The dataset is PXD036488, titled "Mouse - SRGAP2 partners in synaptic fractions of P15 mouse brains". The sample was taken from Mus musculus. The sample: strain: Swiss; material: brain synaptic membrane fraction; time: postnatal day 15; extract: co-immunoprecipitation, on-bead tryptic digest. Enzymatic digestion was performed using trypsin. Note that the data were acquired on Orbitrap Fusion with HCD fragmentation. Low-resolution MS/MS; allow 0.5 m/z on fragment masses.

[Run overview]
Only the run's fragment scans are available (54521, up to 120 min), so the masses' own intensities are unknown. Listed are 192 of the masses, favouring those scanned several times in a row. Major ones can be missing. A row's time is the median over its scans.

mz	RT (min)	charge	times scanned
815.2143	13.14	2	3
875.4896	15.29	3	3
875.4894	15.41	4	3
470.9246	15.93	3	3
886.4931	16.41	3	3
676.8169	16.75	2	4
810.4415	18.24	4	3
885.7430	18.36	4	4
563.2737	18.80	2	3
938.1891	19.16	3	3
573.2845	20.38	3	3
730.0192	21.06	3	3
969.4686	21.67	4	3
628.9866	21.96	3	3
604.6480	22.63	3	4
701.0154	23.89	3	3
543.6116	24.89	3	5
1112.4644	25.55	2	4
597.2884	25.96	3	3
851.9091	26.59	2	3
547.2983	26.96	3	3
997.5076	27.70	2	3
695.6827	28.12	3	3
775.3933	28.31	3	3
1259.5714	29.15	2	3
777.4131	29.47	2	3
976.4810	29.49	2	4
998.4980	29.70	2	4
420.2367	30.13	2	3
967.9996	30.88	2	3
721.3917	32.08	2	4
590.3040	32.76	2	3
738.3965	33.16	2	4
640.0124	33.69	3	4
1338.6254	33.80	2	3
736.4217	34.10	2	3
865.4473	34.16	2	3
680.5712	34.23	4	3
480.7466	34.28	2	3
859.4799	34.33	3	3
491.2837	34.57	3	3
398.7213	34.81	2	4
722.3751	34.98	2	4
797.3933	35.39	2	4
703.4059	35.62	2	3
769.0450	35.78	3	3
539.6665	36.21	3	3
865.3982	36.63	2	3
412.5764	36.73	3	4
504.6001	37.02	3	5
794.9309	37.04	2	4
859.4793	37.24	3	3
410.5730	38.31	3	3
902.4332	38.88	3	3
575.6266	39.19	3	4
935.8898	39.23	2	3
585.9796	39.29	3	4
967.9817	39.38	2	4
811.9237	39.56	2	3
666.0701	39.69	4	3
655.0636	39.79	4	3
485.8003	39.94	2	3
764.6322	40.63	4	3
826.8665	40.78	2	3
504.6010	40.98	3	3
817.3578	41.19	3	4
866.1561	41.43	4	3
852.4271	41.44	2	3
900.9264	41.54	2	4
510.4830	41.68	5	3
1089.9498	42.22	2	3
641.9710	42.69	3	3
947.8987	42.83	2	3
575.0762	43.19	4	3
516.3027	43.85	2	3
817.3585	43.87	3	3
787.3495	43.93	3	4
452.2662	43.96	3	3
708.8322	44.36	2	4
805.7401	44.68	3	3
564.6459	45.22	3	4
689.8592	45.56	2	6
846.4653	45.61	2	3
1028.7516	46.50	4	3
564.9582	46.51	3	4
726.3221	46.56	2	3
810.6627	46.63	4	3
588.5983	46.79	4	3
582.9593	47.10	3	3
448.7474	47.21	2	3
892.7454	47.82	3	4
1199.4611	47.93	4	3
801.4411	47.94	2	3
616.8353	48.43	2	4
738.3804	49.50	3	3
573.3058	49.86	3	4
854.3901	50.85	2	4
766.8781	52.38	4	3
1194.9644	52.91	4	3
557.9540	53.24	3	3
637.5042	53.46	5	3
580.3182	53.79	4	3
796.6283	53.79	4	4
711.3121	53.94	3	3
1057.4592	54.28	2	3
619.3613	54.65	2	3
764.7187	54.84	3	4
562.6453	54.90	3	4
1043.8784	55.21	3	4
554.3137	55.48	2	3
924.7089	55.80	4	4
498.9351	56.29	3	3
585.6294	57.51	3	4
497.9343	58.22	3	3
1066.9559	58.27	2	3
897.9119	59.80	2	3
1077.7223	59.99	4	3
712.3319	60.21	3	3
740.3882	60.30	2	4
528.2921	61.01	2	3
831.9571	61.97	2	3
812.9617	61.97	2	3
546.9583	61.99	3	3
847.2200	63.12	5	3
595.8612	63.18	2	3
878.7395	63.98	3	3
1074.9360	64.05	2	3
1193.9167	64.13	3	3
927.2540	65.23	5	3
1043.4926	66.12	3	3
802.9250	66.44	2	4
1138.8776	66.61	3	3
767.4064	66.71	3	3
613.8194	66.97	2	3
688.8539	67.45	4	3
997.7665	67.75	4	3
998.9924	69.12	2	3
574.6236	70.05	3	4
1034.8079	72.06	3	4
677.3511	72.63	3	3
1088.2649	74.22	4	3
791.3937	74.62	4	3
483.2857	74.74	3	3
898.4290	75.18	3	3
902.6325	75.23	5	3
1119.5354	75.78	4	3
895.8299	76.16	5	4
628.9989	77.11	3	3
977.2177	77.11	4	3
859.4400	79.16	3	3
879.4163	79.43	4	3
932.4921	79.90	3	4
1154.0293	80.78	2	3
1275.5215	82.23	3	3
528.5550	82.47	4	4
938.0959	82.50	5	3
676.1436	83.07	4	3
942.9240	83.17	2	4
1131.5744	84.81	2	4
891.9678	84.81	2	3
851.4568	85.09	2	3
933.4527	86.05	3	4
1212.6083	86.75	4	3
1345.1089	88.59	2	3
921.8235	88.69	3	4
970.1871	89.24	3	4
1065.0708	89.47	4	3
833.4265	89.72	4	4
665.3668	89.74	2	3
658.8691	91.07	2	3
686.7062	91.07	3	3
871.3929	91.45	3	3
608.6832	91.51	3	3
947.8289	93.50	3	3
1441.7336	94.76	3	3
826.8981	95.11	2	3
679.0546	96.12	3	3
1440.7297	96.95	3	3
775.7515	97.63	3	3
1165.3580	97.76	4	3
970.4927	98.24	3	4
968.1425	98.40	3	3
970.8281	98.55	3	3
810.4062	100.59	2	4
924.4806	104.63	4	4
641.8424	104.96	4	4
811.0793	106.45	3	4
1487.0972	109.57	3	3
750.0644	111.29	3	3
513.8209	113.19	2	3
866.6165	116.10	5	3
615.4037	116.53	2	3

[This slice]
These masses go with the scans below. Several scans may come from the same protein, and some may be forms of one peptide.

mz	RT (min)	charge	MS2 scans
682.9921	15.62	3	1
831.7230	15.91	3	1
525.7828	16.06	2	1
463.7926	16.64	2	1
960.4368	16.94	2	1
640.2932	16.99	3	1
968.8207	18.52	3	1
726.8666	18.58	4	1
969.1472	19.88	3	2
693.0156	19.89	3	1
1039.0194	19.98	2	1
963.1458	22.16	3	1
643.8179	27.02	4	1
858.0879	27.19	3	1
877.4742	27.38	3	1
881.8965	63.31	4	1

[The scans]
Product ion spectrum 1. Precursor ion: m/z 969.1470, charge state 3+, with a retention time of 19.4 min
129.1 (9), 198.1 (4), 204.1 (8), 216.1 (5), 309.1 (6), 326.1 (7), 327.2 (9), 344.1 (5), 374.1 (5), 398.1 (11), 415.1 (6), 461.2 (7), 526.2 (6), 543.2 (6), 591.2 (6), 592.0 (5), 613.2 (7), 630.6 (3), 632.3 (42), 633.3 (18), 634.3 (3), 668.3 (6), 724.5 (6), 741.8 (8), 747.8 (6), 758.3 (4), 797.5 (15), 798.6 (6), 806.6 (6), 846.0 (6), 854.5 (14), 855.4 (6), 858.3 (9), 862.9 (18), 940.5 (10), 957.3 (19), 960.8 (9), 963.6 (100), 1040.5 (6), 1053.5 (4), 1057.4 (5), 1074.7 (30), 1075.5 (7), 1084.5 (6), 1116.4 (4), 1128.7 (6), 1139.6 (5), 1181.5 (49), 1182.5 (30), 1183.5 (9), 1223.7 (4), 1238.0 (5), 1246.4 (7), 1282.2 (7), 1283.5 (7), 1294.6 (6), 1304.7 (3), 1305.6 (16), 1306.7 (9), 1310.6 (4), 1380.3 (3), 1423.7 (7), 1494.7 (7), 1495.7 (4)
Candidate: QSQAQSKPTTPEKAELPN[Deamidated]GDHAQSGLGK
Estimated probability: 90%
Also possible: QSQAQSKPTTPEKAELPNGDHAQ[Deamidated]SGLGK [5%]
Protein: Brefeldin A-inhibited guanine nucleotide-exchange protein 2 (Arfgef2, A2A5R2)
Fragment assignments for the leading candidate:
204.1  y2
374.1  y4
461.2  y5
797.5  y8
1084.5  y11
1181.5  y12
1294.6  y13
1423.7  y14
1494.7  y15
747.8  y15++
1074.7  y21++
216.1  b2
344.1  b3
415.1  b4
543.2  b5
758.3  b7
1057.4  b10
1283.5  b12
741.8  b14++
806.6  b15++
862.9  b16++
129.1  y1-H2O
198.1  b2-H2O
326.1  b3-H2O
327.2  b3-NH3
398.1  b4-NH3
526.2  b5-NH3
613.2  b6-NH3
1040.5  b10-NH3
963.6  precursor-H2O+++
798.6  y8 13C
1182.5  y12 13C
1495.7  y15 13C

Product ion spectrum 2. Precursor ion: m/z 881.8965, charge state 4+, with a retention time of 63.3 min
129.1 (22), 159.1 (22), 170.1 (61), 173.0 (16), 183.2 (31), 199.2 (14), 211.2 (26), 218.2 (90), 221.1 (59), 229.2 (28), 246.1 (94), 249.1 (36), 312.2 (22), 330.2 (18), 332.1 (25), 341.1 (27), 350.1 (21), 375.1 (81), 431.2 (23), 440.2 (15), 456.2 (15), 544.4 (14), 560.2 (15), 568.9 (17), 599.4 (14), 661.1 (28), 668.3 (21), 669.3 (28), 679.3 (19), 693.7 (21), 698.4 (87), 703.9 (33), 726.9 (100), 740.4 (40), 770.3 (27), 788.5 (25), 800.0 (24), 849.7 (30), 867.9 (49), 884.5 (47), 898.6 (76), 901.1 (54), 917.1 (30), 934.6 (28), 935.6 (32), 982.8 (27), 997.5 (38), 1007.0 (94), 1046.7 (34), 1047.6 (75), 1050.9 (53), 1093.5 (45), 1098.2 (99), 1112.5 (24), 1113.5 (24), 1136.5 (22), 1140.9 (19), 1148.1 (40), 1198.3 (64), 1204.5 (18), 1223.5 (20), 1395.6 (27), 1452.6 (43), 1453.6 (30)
Candidate: NMEMSETPESHGTPEAPFVGPWDLNTGATHQR picked at isotope +1
Estimated probability: 99%
Protein: BTB/POZ domain-containing protein 8 (Btbd8, D3YUB6)
Fragment assignments:
440.2  y3
669.3  y6
770.3  y7
884.5  y8
997.5  y9
1112.5  y10
1395.6  y12
1452.6  y13
726.9  y13++
898.6  y16++
599.4  y16+++
1046.7  y19++
901.1  y25+++
1007.0  y28+++
1093.5  y30+++
246.1  b2
375.1  b3
1136.5  b10
568.9  b10++
229.2  b2-NH3
218.2  a2
698.4  y19+++ or y12++
159.1  immonium W
1453.6  y13 13C

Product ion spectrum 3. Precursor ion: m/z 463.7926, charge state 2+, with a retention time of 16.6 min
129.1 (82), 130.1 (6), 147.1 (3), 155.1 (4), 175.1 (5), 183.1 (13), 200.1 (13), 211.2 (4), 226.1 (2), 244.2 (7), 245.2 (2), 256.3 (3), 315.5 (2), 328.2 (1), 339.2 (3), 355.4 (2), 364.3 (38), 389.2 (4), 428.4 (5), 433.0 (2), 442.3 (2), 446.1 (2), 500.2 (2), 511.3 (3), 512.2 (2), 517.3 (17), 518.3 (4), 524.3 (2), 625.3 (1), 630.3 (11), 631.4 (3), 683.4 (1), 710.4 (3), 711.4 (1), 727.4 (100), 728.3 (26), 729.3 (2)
Candidate: AKPLQTLR
Estimated probability: 99%
Protein: BTB/POZ domain-containing protein 8 (Btbd8, D3YUB6)
Fragment assignments:
175.1  y1
389.2  y3
517.3  y4
630.3  y5
727.4  y6
364.3  y6++
428.4  y7++
200.1  b2
710.4  y6-NH3
183.1  b2-NH3
518.3  y4 13C
631.4  y5 13C
711.4  y6-NH3 13C
728.3  y6 13C

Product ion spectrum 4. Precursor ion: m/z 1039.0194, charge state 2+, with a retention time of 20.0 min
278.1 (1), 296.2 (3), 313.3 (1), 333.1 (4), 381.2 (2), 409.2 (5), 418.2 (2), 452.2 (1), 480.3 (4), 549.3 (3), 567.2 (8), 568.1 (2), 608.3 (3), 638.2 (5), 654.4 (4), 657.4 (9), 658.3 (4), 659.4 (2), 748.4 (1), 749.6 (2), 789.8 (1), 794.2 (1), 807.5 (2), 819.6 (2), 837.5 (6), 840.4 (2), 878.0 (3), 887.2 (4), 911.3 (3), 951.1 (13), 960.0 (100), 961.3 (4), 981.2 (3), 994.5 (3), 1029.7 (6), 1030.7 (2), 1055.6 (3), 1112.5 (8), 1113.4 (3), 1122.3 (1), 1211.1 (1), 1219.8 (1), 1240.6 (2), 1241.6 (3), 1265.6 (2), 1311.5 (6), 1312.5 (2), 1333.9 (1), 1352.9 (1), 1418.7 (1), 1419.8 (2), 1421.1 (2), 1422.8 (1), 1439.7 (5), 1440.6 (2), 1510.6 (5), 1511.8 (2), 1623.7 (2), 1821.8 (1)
Candidate: SAPPTLAQAQGSQGESPHSVK
Estimated probability: 99%
Protein: BTB/POZ domain-containing protein 8 (Btbd8, D3YUB6)
Fragment assignments:
333.1  y3
654.4  y6
840.4  y8
1055.6  y10
1112.5  y11
1240.6  y12
1311.5  y13
1439.7  y14
1623.7  y16
911.3  y18++
960.0  y19++
638.2  b7
837.5  b9
951.1  y19-H2O++
994.5  a11
567.2  y5 or b6
1113.4  y11 13C
1312.5  y13 13C
1440.6  y14 13C

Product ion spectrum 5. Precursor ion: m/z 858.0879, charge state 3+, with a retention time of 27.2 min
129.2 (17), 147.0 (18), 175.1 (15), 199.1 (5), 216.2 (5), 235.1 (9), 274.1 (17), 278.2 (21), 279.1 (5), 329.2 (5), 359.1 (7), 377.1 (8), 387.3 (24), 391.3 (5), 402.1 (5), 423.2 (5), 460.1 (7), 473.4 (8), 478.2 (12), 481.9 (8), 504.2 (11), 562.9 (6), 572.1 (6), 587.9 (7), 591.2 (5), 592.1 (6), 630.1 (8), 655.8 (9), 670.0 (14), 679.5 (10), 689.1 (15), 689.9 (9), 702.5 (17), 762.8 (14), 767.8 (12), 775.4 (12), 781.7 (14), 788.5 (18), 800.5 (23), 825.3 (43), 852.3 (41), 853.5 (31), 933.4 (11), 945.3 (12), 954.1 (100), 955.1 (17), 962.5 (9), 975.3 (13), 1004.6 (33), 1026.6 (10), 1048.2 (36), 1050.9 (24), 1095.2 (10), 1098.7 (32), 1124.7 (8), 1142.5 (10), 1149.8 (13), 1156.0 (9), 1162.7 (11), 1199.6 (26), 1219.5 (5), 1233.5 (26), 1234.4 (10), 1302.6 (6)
Candidate: SSSDTSTPEELKVHEGDLRTEVR
Estimated probability: 99%
Protein: BTB/POZ domain-containing protein 8 (Btbd8, D3YUB6)
Fragment assignments:
274.1  y2
504.2  y4
387.3  y6++
473.4  y8++
655.8  y11++
954.1  y16++
1004.6  y17++
670.0  y17+++
1048.2  y18++
1098.7  y19++
1156.0  y20++
377.1  b4
478.2  b5
1149.8  b21++
359.1  b4-H2O
460.1  b5-H2O
147.0  a2
175.1  y1 or b2
1199.6  y21++ or b22++
852.3  precursor-H2O+++

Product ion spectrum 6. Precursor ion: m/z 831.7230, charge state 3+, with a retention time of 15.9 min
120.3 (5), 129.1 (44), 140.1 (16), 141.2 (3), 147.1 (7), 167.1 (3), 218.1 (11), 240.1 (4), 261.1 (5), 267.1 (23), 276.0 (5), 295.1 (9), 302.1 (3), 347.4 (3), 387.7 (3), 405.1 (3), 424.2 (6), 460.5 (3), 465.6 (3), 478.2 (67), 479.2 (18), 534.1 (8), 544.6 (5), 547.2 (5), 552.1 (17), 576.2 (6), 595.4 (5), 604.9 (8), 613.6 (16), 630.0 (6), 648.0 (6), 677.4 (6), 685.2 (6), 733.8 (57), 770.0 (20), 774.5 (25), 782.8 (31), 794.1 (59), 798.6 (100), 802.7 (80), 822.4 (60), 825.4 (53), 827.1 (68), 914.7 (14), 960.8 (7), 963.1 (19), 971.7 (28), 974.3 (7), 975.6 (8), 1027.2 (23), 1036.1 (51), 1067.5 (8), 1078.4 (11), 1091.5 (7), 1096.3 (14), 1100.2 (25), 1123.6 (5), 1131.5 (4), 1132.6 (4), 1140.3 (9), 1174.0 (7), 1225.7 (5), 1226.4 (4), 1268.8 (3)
Candidate: FFKENEATTAEHNHNKGNGGYK
Estimated probability: 99%
Protein: BTB/POZ domain-containing protein 8 (Btbd8, D3YUB6)
Fragment assignments:
147.1  y1
424.2  y4
595.4  y6
974.3  y9
1225.7  y11
613.6  y11++
914.7  y17++
971.7  y18++
1036.1  y19++
1100.2  y20++
733.8  y20+++
782.8  y21+++
295.1  b2
552.1  b4
1268.8  b11
129.1  y1-H2O
267.1  a2

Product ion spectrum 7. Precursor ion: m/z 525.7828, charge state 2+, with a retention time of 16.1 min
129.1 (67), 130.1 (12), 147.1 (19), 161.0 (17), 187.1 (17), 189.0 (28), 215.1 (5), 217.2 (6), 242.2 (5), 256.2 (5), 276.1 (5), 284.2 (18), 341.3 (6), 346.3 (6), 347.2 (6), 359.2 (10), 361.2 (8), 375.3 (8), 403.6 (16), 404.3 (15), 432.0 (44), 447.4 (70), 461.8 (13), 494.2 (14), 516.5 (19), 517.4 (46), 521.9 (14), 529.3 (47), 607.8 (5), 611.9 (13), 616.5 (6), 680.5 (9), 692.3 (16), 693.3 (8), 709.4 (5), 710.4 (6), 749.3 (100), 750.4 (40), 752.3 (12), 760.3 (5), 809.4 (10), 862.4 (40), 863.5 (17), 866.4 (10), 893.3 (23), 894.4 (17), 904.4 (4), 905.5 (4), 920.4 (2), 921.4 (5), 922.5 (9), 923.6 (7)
Candidate: STIGYPREK
Estimated probability: 99%
Protein: BTB/POZ domain-containing protein 8 (Btbd8, D3YUB6)
Fragment assignments:
147.1  y1
276.1  y2
529.3  y4
692.3  y5
749.3  y6
375.3  y6++
862.4  y7
432.0  y7++
189.0  b2
359.2  b4
904.4  b8
129.1  y1-H2O
256.2  y4-H2O++
284.2  b3-H2O
341.3  b4-H2O
161.0  a2
494.2  a5
693.3  y5 13C
750.4  y6 13C
863.5  y7 13C

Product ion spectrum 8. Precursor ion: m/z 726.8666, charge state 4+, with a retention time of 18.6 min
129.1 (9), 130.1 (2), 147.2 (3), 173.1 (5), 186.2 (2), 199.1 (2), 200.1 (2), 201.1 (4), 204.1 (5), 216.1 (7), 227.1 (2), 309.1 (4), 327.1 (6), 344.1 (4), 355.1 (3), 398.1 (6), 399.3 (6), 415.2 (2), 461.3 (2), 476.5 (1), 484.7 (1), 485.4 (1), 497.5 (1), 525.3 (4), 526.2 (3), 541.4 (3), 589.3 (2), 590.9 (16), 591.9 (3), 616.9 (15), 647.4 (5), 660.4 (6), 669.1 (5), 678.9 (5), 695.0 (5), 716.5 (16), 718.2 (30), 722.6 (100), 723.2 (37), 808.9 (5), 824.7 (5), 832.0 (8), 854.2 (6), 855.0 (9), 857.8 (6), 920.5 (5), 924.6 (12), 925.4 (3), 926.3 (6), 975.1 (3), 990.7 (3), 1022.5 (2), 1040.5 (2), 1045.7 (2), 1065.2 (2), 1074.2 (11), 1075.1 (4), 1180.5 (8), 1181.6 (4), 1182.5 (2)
Compared with scan 1, this peptide measures about 0.98 Da lighter. Shared peaks include that scan's b2, b3, b4, y2 and y5.
Candidate: QSQAQSKPTTPEKAELPNGDHAQSGLGK
Estimated probability: 99%
Protein: Brefeldin A-inhibited guanine nucleotide-exchange protein 2 (Arfgef2, A2A5R2)
Fragment assignments:
147.2  y1
204.1  y2
461.3  y5
589.3  y6
660.4  y7
399.3  y8++
1180.5  y12
590.9  y12++
647.4  y13++
924.6  y18++
616.9  y18+++
975.1  y19++
1074.2  y21++
716.5  y21+++
216.1  b2
344.1  b3
415.2  b4
129.1  y1-H2O
199.1  b2-NH3
327.1  b3-NH3
398.1  b4-NH3
525.3  b5-H2O
722.6  precursor-H2O++++

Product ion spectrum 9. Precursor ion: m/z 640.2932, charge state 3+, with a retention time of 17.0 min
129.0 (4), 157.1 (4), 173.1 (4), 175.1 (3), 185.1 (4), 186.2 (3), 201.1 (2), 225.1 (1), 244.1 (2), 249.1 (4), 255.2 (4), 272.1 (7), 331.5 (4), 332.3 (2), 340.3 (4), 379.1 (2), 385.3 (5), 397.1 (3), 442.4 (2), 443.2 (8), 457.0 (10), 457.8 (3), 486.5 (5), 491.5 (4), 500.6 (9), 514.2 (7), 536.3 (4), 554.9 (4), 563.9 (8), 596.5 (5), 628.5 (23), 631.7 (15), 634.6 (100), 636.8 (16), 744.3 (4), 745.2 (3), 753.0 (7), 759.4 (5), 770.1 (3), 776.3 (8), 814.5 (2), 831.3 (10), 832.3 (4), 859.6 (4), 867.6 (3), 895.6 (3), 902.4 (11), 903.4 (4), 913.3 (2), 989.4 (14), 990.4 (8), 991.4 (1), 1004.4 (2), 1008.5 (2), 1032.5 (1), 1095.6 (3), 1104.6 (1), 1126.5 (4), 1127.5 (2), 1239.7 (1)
Candidate: QGGGDHQIHSASDDEIPR
Estimated probability: 99%
Protein: BTB/POZ domain-containing protein 8 (Btbd8, D3YUB6)
Fragment assignments:
175.1  y1
272.1  y2
385.3  y3
514.2  y4
744.3  y6
831.3  y7
902.4  y8
989.4  y9
1126.5  y10
563.9  y10++
753.0  y13++
867.6  y16++
157.1  y1-H2O
776.3  b8-NH3
636.8  b13-H2O++
500.6  b10-NH3++ or b10-H2O++
634.6  precursor-H2O+++
832.3  y7 13C
903.4  y8 13C
990.4  y9 13C
1127.5  y10 13C

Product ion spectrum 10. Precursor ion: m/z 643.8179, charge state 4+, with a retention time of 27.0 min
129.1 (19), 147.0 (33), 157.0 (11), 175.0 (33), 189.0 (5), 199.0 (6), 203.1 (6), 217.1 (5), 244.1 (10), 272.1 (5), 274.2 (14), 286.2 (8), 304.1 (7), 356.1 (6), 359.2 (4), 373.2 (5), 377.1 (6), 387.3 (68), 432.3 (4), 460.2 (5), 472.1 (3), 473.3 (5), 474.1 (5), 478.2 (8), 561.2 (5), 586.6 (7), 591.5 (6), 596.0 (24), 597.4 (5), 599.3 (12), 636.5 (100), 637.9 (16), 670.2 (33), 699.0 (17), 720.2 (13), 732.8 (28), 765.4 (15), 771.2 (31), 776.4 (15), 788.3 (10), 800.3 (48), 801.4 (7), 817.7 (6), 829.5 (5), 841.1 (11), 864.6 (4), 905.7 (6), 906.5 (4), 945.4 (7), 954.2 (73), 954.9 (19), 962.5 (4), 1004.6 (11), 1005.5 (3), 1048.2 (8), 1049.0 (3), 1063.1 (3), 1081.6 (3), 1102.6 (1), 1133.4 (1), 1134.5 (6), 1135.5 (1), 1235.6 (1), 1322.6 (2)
The same neutral mass as scan 5, at another charge and at about the same time. Recurring here: scan 5's b5, y2, y6++, y8++, y16++, y17++, y17+++ and y18++.
Candidate: SSSDTSTPEELKVHEGDLRTEVR
Estimated probability: 99%
Protein: BTB/POZ domain-containing protein 8 (Btbd8, D3YUB6)
Fragment assignments:
274.2  y2
387.3  y6++
473.3  y8++
720.2  y12++
776.4  y13++
841.1  y14++
561.2  y14+++
905.7  y15++
954.2  y16++
636.5  y16+++
1004.6  y17++
670.2  y17+++
1048.2  y18++
699.0  y18+++
732.8  y19+++
771.2  y20+++
377.1  b4
478.2  b5
1134.5  b11
244.1  b3-H2O
359.2  b4-H2O
460.2  b5-H2O
147.0  a2
157.0  b2-H2O or y1-H2O
175.0  y1 or b2
765.4  y20-H2O+++ or y20-NH3+++
800.3  y21+++ or b22+++
1135.5  b11 13C

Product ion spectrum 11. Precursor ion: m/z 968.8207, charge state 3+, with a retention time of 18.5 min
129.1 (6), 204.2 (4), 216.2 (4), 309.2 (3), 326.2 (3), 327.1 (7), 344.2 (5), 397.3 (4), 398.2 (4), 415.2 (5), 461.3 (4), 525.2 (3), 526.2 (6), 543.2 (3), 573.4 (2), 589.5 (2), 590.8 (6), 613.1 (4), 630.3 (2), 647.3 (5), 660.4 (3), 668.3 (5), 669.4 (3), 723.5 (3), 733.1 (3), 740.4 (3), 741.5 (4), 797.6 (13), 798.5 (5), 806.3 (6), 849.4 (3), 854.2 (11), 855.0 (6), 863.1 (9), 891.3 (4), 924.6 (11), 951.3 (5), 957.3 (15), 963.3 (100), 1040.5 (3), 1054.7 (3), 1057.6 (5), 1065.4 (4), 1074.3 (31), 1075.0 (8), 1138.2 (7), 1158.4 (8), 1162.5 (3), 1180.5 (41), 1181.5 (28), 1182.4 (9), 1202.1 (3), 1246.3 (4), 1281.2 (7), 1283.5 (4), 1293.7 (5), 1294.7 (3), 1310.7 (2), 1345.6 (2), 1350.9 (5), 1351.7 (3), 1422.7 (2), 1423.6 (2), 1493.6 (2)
The same neutral mass as scan 8, in a different charge state and at about the same time. The peaks in common include that scan's y5, y6, y7, y12, y12++, y13++, y18++ and y21++.
Candidate: QSQAQSKPTTPEKAELPNGDHAQSGLGK
Estimated probability: 99%
Protein: Brefeldin A-inhibited guanine nucleotide-exchange protein 2 (Arfgef2, A2A5R2)
Fragment assignments:
204.2  y2
461.3  y5
589.5  y6
660.4  y7
1180.5  y12
590.8  y12++
1293.7  y13
647.3  y13++
1422.7  y14
924.6  y18++
1074.3  y21++
1138.2  y22++
1281.2  y25++
216.2  b2
344.2  b3
415.2  b4
543.2  b5
630.3  b6
1057.6  b10
1283.5  b12
863.1  b16++
1054.7  b20++
129.1  y1-H2O
1162.5  y12-H2O
326.2  b3-H2O
327.1  b3-NH3
397.3  b4-H2O
398.2  b4-NH3
525.2  b5-H2O
526.2  b5-NH3
740.4  b7-H2O
1040.5  b10-NH3
854.2  b16-H2O++
797.6  y8 or b15-H2O++
963.3  precursor-H2O+++
1181.5  y12 13C
1423.6  y14 13C

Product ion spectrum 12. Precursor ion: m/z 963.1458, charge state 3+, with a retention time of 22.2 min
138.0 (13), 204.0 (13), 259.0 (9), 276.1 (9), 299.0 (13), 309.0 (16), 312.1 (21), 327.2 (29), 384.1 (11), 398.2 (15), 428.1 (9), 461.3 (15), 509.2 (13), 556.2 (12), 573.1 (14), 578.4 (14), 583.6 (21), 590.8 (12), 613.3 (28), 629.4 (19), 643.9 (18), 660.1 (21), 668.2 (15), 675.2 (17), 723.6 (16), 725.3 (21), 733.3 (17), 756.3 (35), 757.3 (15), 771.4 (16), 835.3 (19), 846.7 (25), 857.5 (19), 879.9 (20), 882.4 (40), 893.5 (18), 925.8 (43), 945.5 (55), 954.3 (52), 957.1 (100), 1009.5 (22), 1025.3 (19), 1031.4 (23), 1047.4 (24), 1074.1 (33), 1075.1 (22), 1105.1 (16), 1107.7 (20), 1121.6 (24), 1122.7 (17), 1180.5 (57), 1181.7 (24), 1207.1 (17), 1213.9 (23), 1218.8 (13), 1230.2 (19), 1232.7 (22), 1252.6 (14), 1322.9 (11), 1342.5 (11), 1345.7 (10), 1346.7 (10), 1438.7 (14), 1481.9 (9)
Compared with scan 8, the neutral mass is about 17.02 Da lighter. Shared peaks include that scan's y2, y5, y7, y12, y12++ and y21++. Shifted by that mass: scan 8's b3 to 327.2, b4 to 398.2.
Candidate: [Gln->pyro-Glu]-QSQAQSKPTTPEKAELPNGDHAQSGLGK
Estimated probability: 90%
Protein: Brefeldin A-inhibited guanine nucleotide-exchange protein 2 (Arfgef2, A2A5R2)
Fragment assignments:
204.0  y2
461.3  y5
660.1  y7
1180.5  y12
590.8  y12++
1074.1  y21++
1345.7  y26++
327.2  b3
398.2  b4
613.3  b6
733.3  b14++
1213.9  b23++
509.2  b5-NH3
957.1  precursor-H2O+++

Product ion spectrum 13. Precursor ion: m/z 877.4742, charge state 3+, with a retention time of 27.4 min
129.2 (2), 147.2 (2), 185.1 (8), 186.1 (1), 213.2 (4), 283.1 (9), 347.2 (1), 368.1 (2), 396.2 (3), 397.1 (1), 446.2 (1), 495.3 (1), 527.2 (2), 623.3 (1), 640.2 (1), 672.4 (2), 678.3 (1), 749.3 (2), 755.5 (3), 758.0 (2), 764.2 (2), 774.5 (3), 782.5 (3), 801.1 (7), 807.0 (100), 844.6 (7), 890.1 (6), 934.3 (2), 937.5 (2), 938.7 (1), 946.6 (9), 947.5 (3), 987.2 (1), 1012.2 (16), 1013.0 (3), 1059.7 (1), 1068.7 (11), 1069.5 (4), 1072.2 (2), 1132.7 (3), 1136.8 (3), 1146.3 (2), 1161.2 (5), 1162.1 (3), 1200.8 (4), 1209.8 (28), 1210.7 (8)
Candidate: VLPGQIMLQSHASQRPSKPEVAEK
Estimated probability: 99%
Protein: BTB/POZ domain-containing protein 8 (Btbd8, D3YUB6)
Fragment assignments:
890.1  y16++
946.6  y17++
1012.2  y18++
1068.7  y19++
1132.7  y20++
755.5  y20+++
1161.2  y21++
1209.8  y22++
807.0  y22+++
844.6  y23+++
213.2  b2
937.5  y17-H2O++
1200.8  y22-H2O++
185.1  a2

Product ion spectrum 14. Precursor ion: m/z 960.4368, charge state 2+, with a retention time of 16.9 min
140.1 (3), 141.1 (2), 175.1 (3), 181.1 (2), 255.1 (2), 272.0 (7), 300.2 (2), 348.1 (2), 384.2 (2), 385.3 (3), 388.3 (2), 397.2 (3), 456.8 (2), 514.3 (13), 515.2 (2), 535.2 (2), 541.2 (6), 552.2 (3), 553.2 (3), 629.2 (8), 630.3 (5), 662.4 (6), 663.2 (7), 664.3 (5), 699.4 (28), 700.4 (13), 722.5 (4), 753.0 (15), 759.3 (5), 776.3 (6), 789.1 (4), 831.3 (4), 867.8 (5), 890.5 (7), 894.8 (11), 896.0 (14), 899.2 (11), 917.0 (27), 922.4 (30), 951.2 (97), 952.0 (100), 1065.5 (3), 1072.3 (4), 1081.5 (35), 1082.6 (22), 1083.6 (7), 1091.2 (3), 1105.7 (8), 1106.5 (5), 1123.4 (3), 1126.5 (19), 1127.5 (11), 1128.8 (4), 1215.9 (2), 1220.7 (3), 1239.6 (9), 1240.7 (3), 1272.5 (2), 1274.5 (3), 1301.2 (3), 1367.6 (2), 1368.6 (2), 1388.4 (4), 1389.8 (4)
Candidate: QGGGDHQIHSASDDEIPR picked at isotope +1
Estimated probability: 99%
Protein: BTB/POZ domain-containing protein 8 (Btbd8, D3YUB6)
Fragment assignments:
175.1  y1
385.3  y3
514.3  y4
629.2  y5
831.3  y7
1126.5  y10
1239.6  y11
1367.6  y12
753.0  y13++
896.0  y17++
300.2  b4
552.2  b6
255.1  y2-NH3
397.2  b5-H2O
535.2  b6-NH3
663.2  b7-NH3
776.3  b8-NH3
1272.5  b13-H2O
1388.4  b14-NH3
951.2  precursor-H2O++
515.2  y4 13C
1127.5  y10 13C
1240.7  y11 13C

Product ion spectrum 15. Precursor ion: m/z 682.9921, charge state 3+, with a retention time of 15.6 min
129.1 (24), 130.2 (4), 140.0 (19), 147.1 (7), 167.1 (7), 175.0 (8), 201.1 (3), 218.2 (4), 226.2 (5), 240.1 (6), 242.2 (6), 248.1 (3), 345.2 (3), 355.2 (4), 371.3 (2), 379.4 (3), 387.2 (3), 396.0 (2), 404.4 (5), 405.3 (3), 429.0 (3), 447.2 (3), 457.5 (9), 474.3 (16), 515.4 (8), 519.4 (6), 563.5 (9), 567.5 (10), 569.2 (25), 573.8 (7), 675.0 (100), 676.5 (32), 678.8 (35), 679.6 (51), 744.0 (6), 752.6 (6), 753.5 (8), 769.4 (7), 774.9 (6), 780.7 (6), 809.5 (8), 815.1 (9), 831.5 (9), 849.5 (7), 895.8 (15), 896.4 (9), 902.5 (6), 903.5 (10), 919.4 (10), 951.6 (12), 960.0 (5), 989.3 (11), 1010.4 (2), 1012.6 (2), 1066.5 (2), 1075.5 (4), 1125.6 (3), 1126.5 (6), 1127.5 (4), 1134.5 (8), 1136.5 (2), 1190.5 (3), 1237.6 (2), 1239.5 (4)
Compared with scan 9, this peptide measures about 128.10 Da heavier. Shared peaks include that scan's y1, y7, y8, y9, y10 and y10++.
Candidate: KQGGGDHQIHSASDDEIPR
Estimated probability: 99%
Protein: BTB/POZ domain-containing protein 8 (Btbd8, D3YUB6)
Fragment assignments:
175.0  y1
831.5  y7
902.5  y8
989.3  y9
1126.5  y10
563.5  y10++
1239.5  y11
895.8  y17++
960.0  y18++
129.1  b2++
371.3  b4
240.1  b2-NH3
903.5  b9-H2O

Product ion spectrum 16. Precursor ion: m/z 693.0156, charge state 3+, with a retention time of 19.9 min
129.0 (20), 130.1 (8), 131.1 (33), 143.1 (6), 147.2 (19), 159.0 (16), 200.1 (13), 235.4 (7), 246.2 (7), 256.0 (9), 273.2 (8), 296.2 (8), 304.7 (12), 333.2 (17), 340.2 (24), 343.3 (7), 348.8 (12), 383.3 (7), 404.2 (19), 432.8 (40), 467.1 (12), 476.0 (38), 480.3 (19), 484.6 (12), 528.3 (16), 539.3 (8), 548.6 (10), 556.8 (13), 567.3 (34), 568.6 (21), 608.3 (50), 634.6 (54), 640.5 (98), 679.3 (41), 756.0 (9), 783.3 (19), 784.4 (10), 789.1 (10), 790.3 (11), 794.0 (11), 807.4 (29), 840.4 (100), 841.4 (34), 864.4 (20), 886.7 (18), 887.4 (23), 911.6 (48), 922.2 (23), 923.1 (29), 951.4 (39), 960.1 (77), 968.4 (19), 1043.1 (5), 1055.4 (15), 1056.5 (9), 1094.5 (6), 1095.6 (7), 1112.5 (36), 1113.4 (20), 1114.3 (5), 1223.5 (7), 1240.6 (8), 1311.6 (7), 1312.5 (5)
The same neutral mass as scan 4, in a different charge state and at about the same time. Shared peaks include that scan's y3, y8, y10, y11, y12, y13, y18++ and y19++.
Candidate: SAPPTLAQAQGSQGESPHSVK
Estimated probability: 99%
Protein: BTB/POZ domain-containing protein 8 (Btbd8, D3YUB6)
Fragment assignments:
147.2  y1
246.2  y2
333.2  y3
235.4  y4++
783.3  y7
840.4  y8
968.4  y9
484.6  y9++
1055.4  y10
528.3  y10++
1112.5  y11
556.8  y11++
1240.6  y12
1311.6  y13
911.6  y18++
608.3  y18+++
960.1  y19++
640.5  y19+++
159.0  b2
256.0  b3
129.0  y1-H2O
1094.5  y11-H2O
1095.6  y11-NH3
1223.5  y12-NH3
131.1  a2
539.3  a6
567.3  y5 or b6
756.0  y15++ or b16++
784.4  y7 13C
841.4  y8 13C
1056.5  y10 13C
1113.4  y11 13C
1312.5  y13 13C

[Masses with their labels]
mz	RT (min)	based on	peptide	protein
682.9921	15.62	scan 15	KQGGGDHQIHSASDDEIPR	Btbd8
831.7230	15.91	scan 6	FFKENEATTAEHNHNKGNGGYK	Btbd8
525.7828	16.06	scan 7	STIGYPREK	Btbd8
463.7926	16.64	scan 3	AKPLQTLR	Btbd8
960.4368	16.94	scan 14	QGGGDHQIHSASDDEIPR picked at isotope +1	Btbd8
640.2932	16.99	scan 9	QGGGDHQIHSASDDEIPR	Btbd8
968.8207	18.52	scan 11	QSQAQSKPTTPEKAELPNGDHAQSGLGK	Arfgef2
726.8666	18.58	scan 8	QSQAQSKPTTPEKAELPNGDHAQSGLGK	Arfgef2
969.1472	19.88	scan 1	QSQAQSKPTTPEKAELPN[Deamidated]GDHAQSGLGK (site uncertain)	Arfgef2
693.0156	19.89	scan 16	SAPPTLAQAQGSQGESPHSVK	Btbd8
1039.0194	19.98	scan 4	SAPPTLAQAQGSQGESPHSVK	Btbd8
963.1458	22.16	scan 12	[Gln->pyro-Glu]-QSQAQSKPTTPEKAELPNGDHAQSGLGK	Arfgef2
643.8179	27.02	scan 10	SSSDTSTPEELKVHEGDLRTEVR	Btbd8
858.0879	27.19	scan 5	SSSDTSTPEELKVHEGDLRTEVR	Btbd8
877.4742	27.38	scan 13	VLPGQIMLQSHASQRPSKPEVAEK	Btbd8
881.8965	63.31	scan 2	NMEMSETPESHGTPEAPFVGPWDLNTGATHQR picked at isotope +1	Btbd8

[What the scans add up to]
- Scans 2, 3, 4, 5, 6, 7, 9, 10, 13, 14, 15 and 16: 9 peptides of BTB/POZ domain-containing protein 8 (Btbd8, D3YUB6). These scans cover residues 696-703, 837-857, 925-948, 1174-1205, 1260-1282, 1285-1303, 1312-1320 and 1447-1468 of its 1751 residues.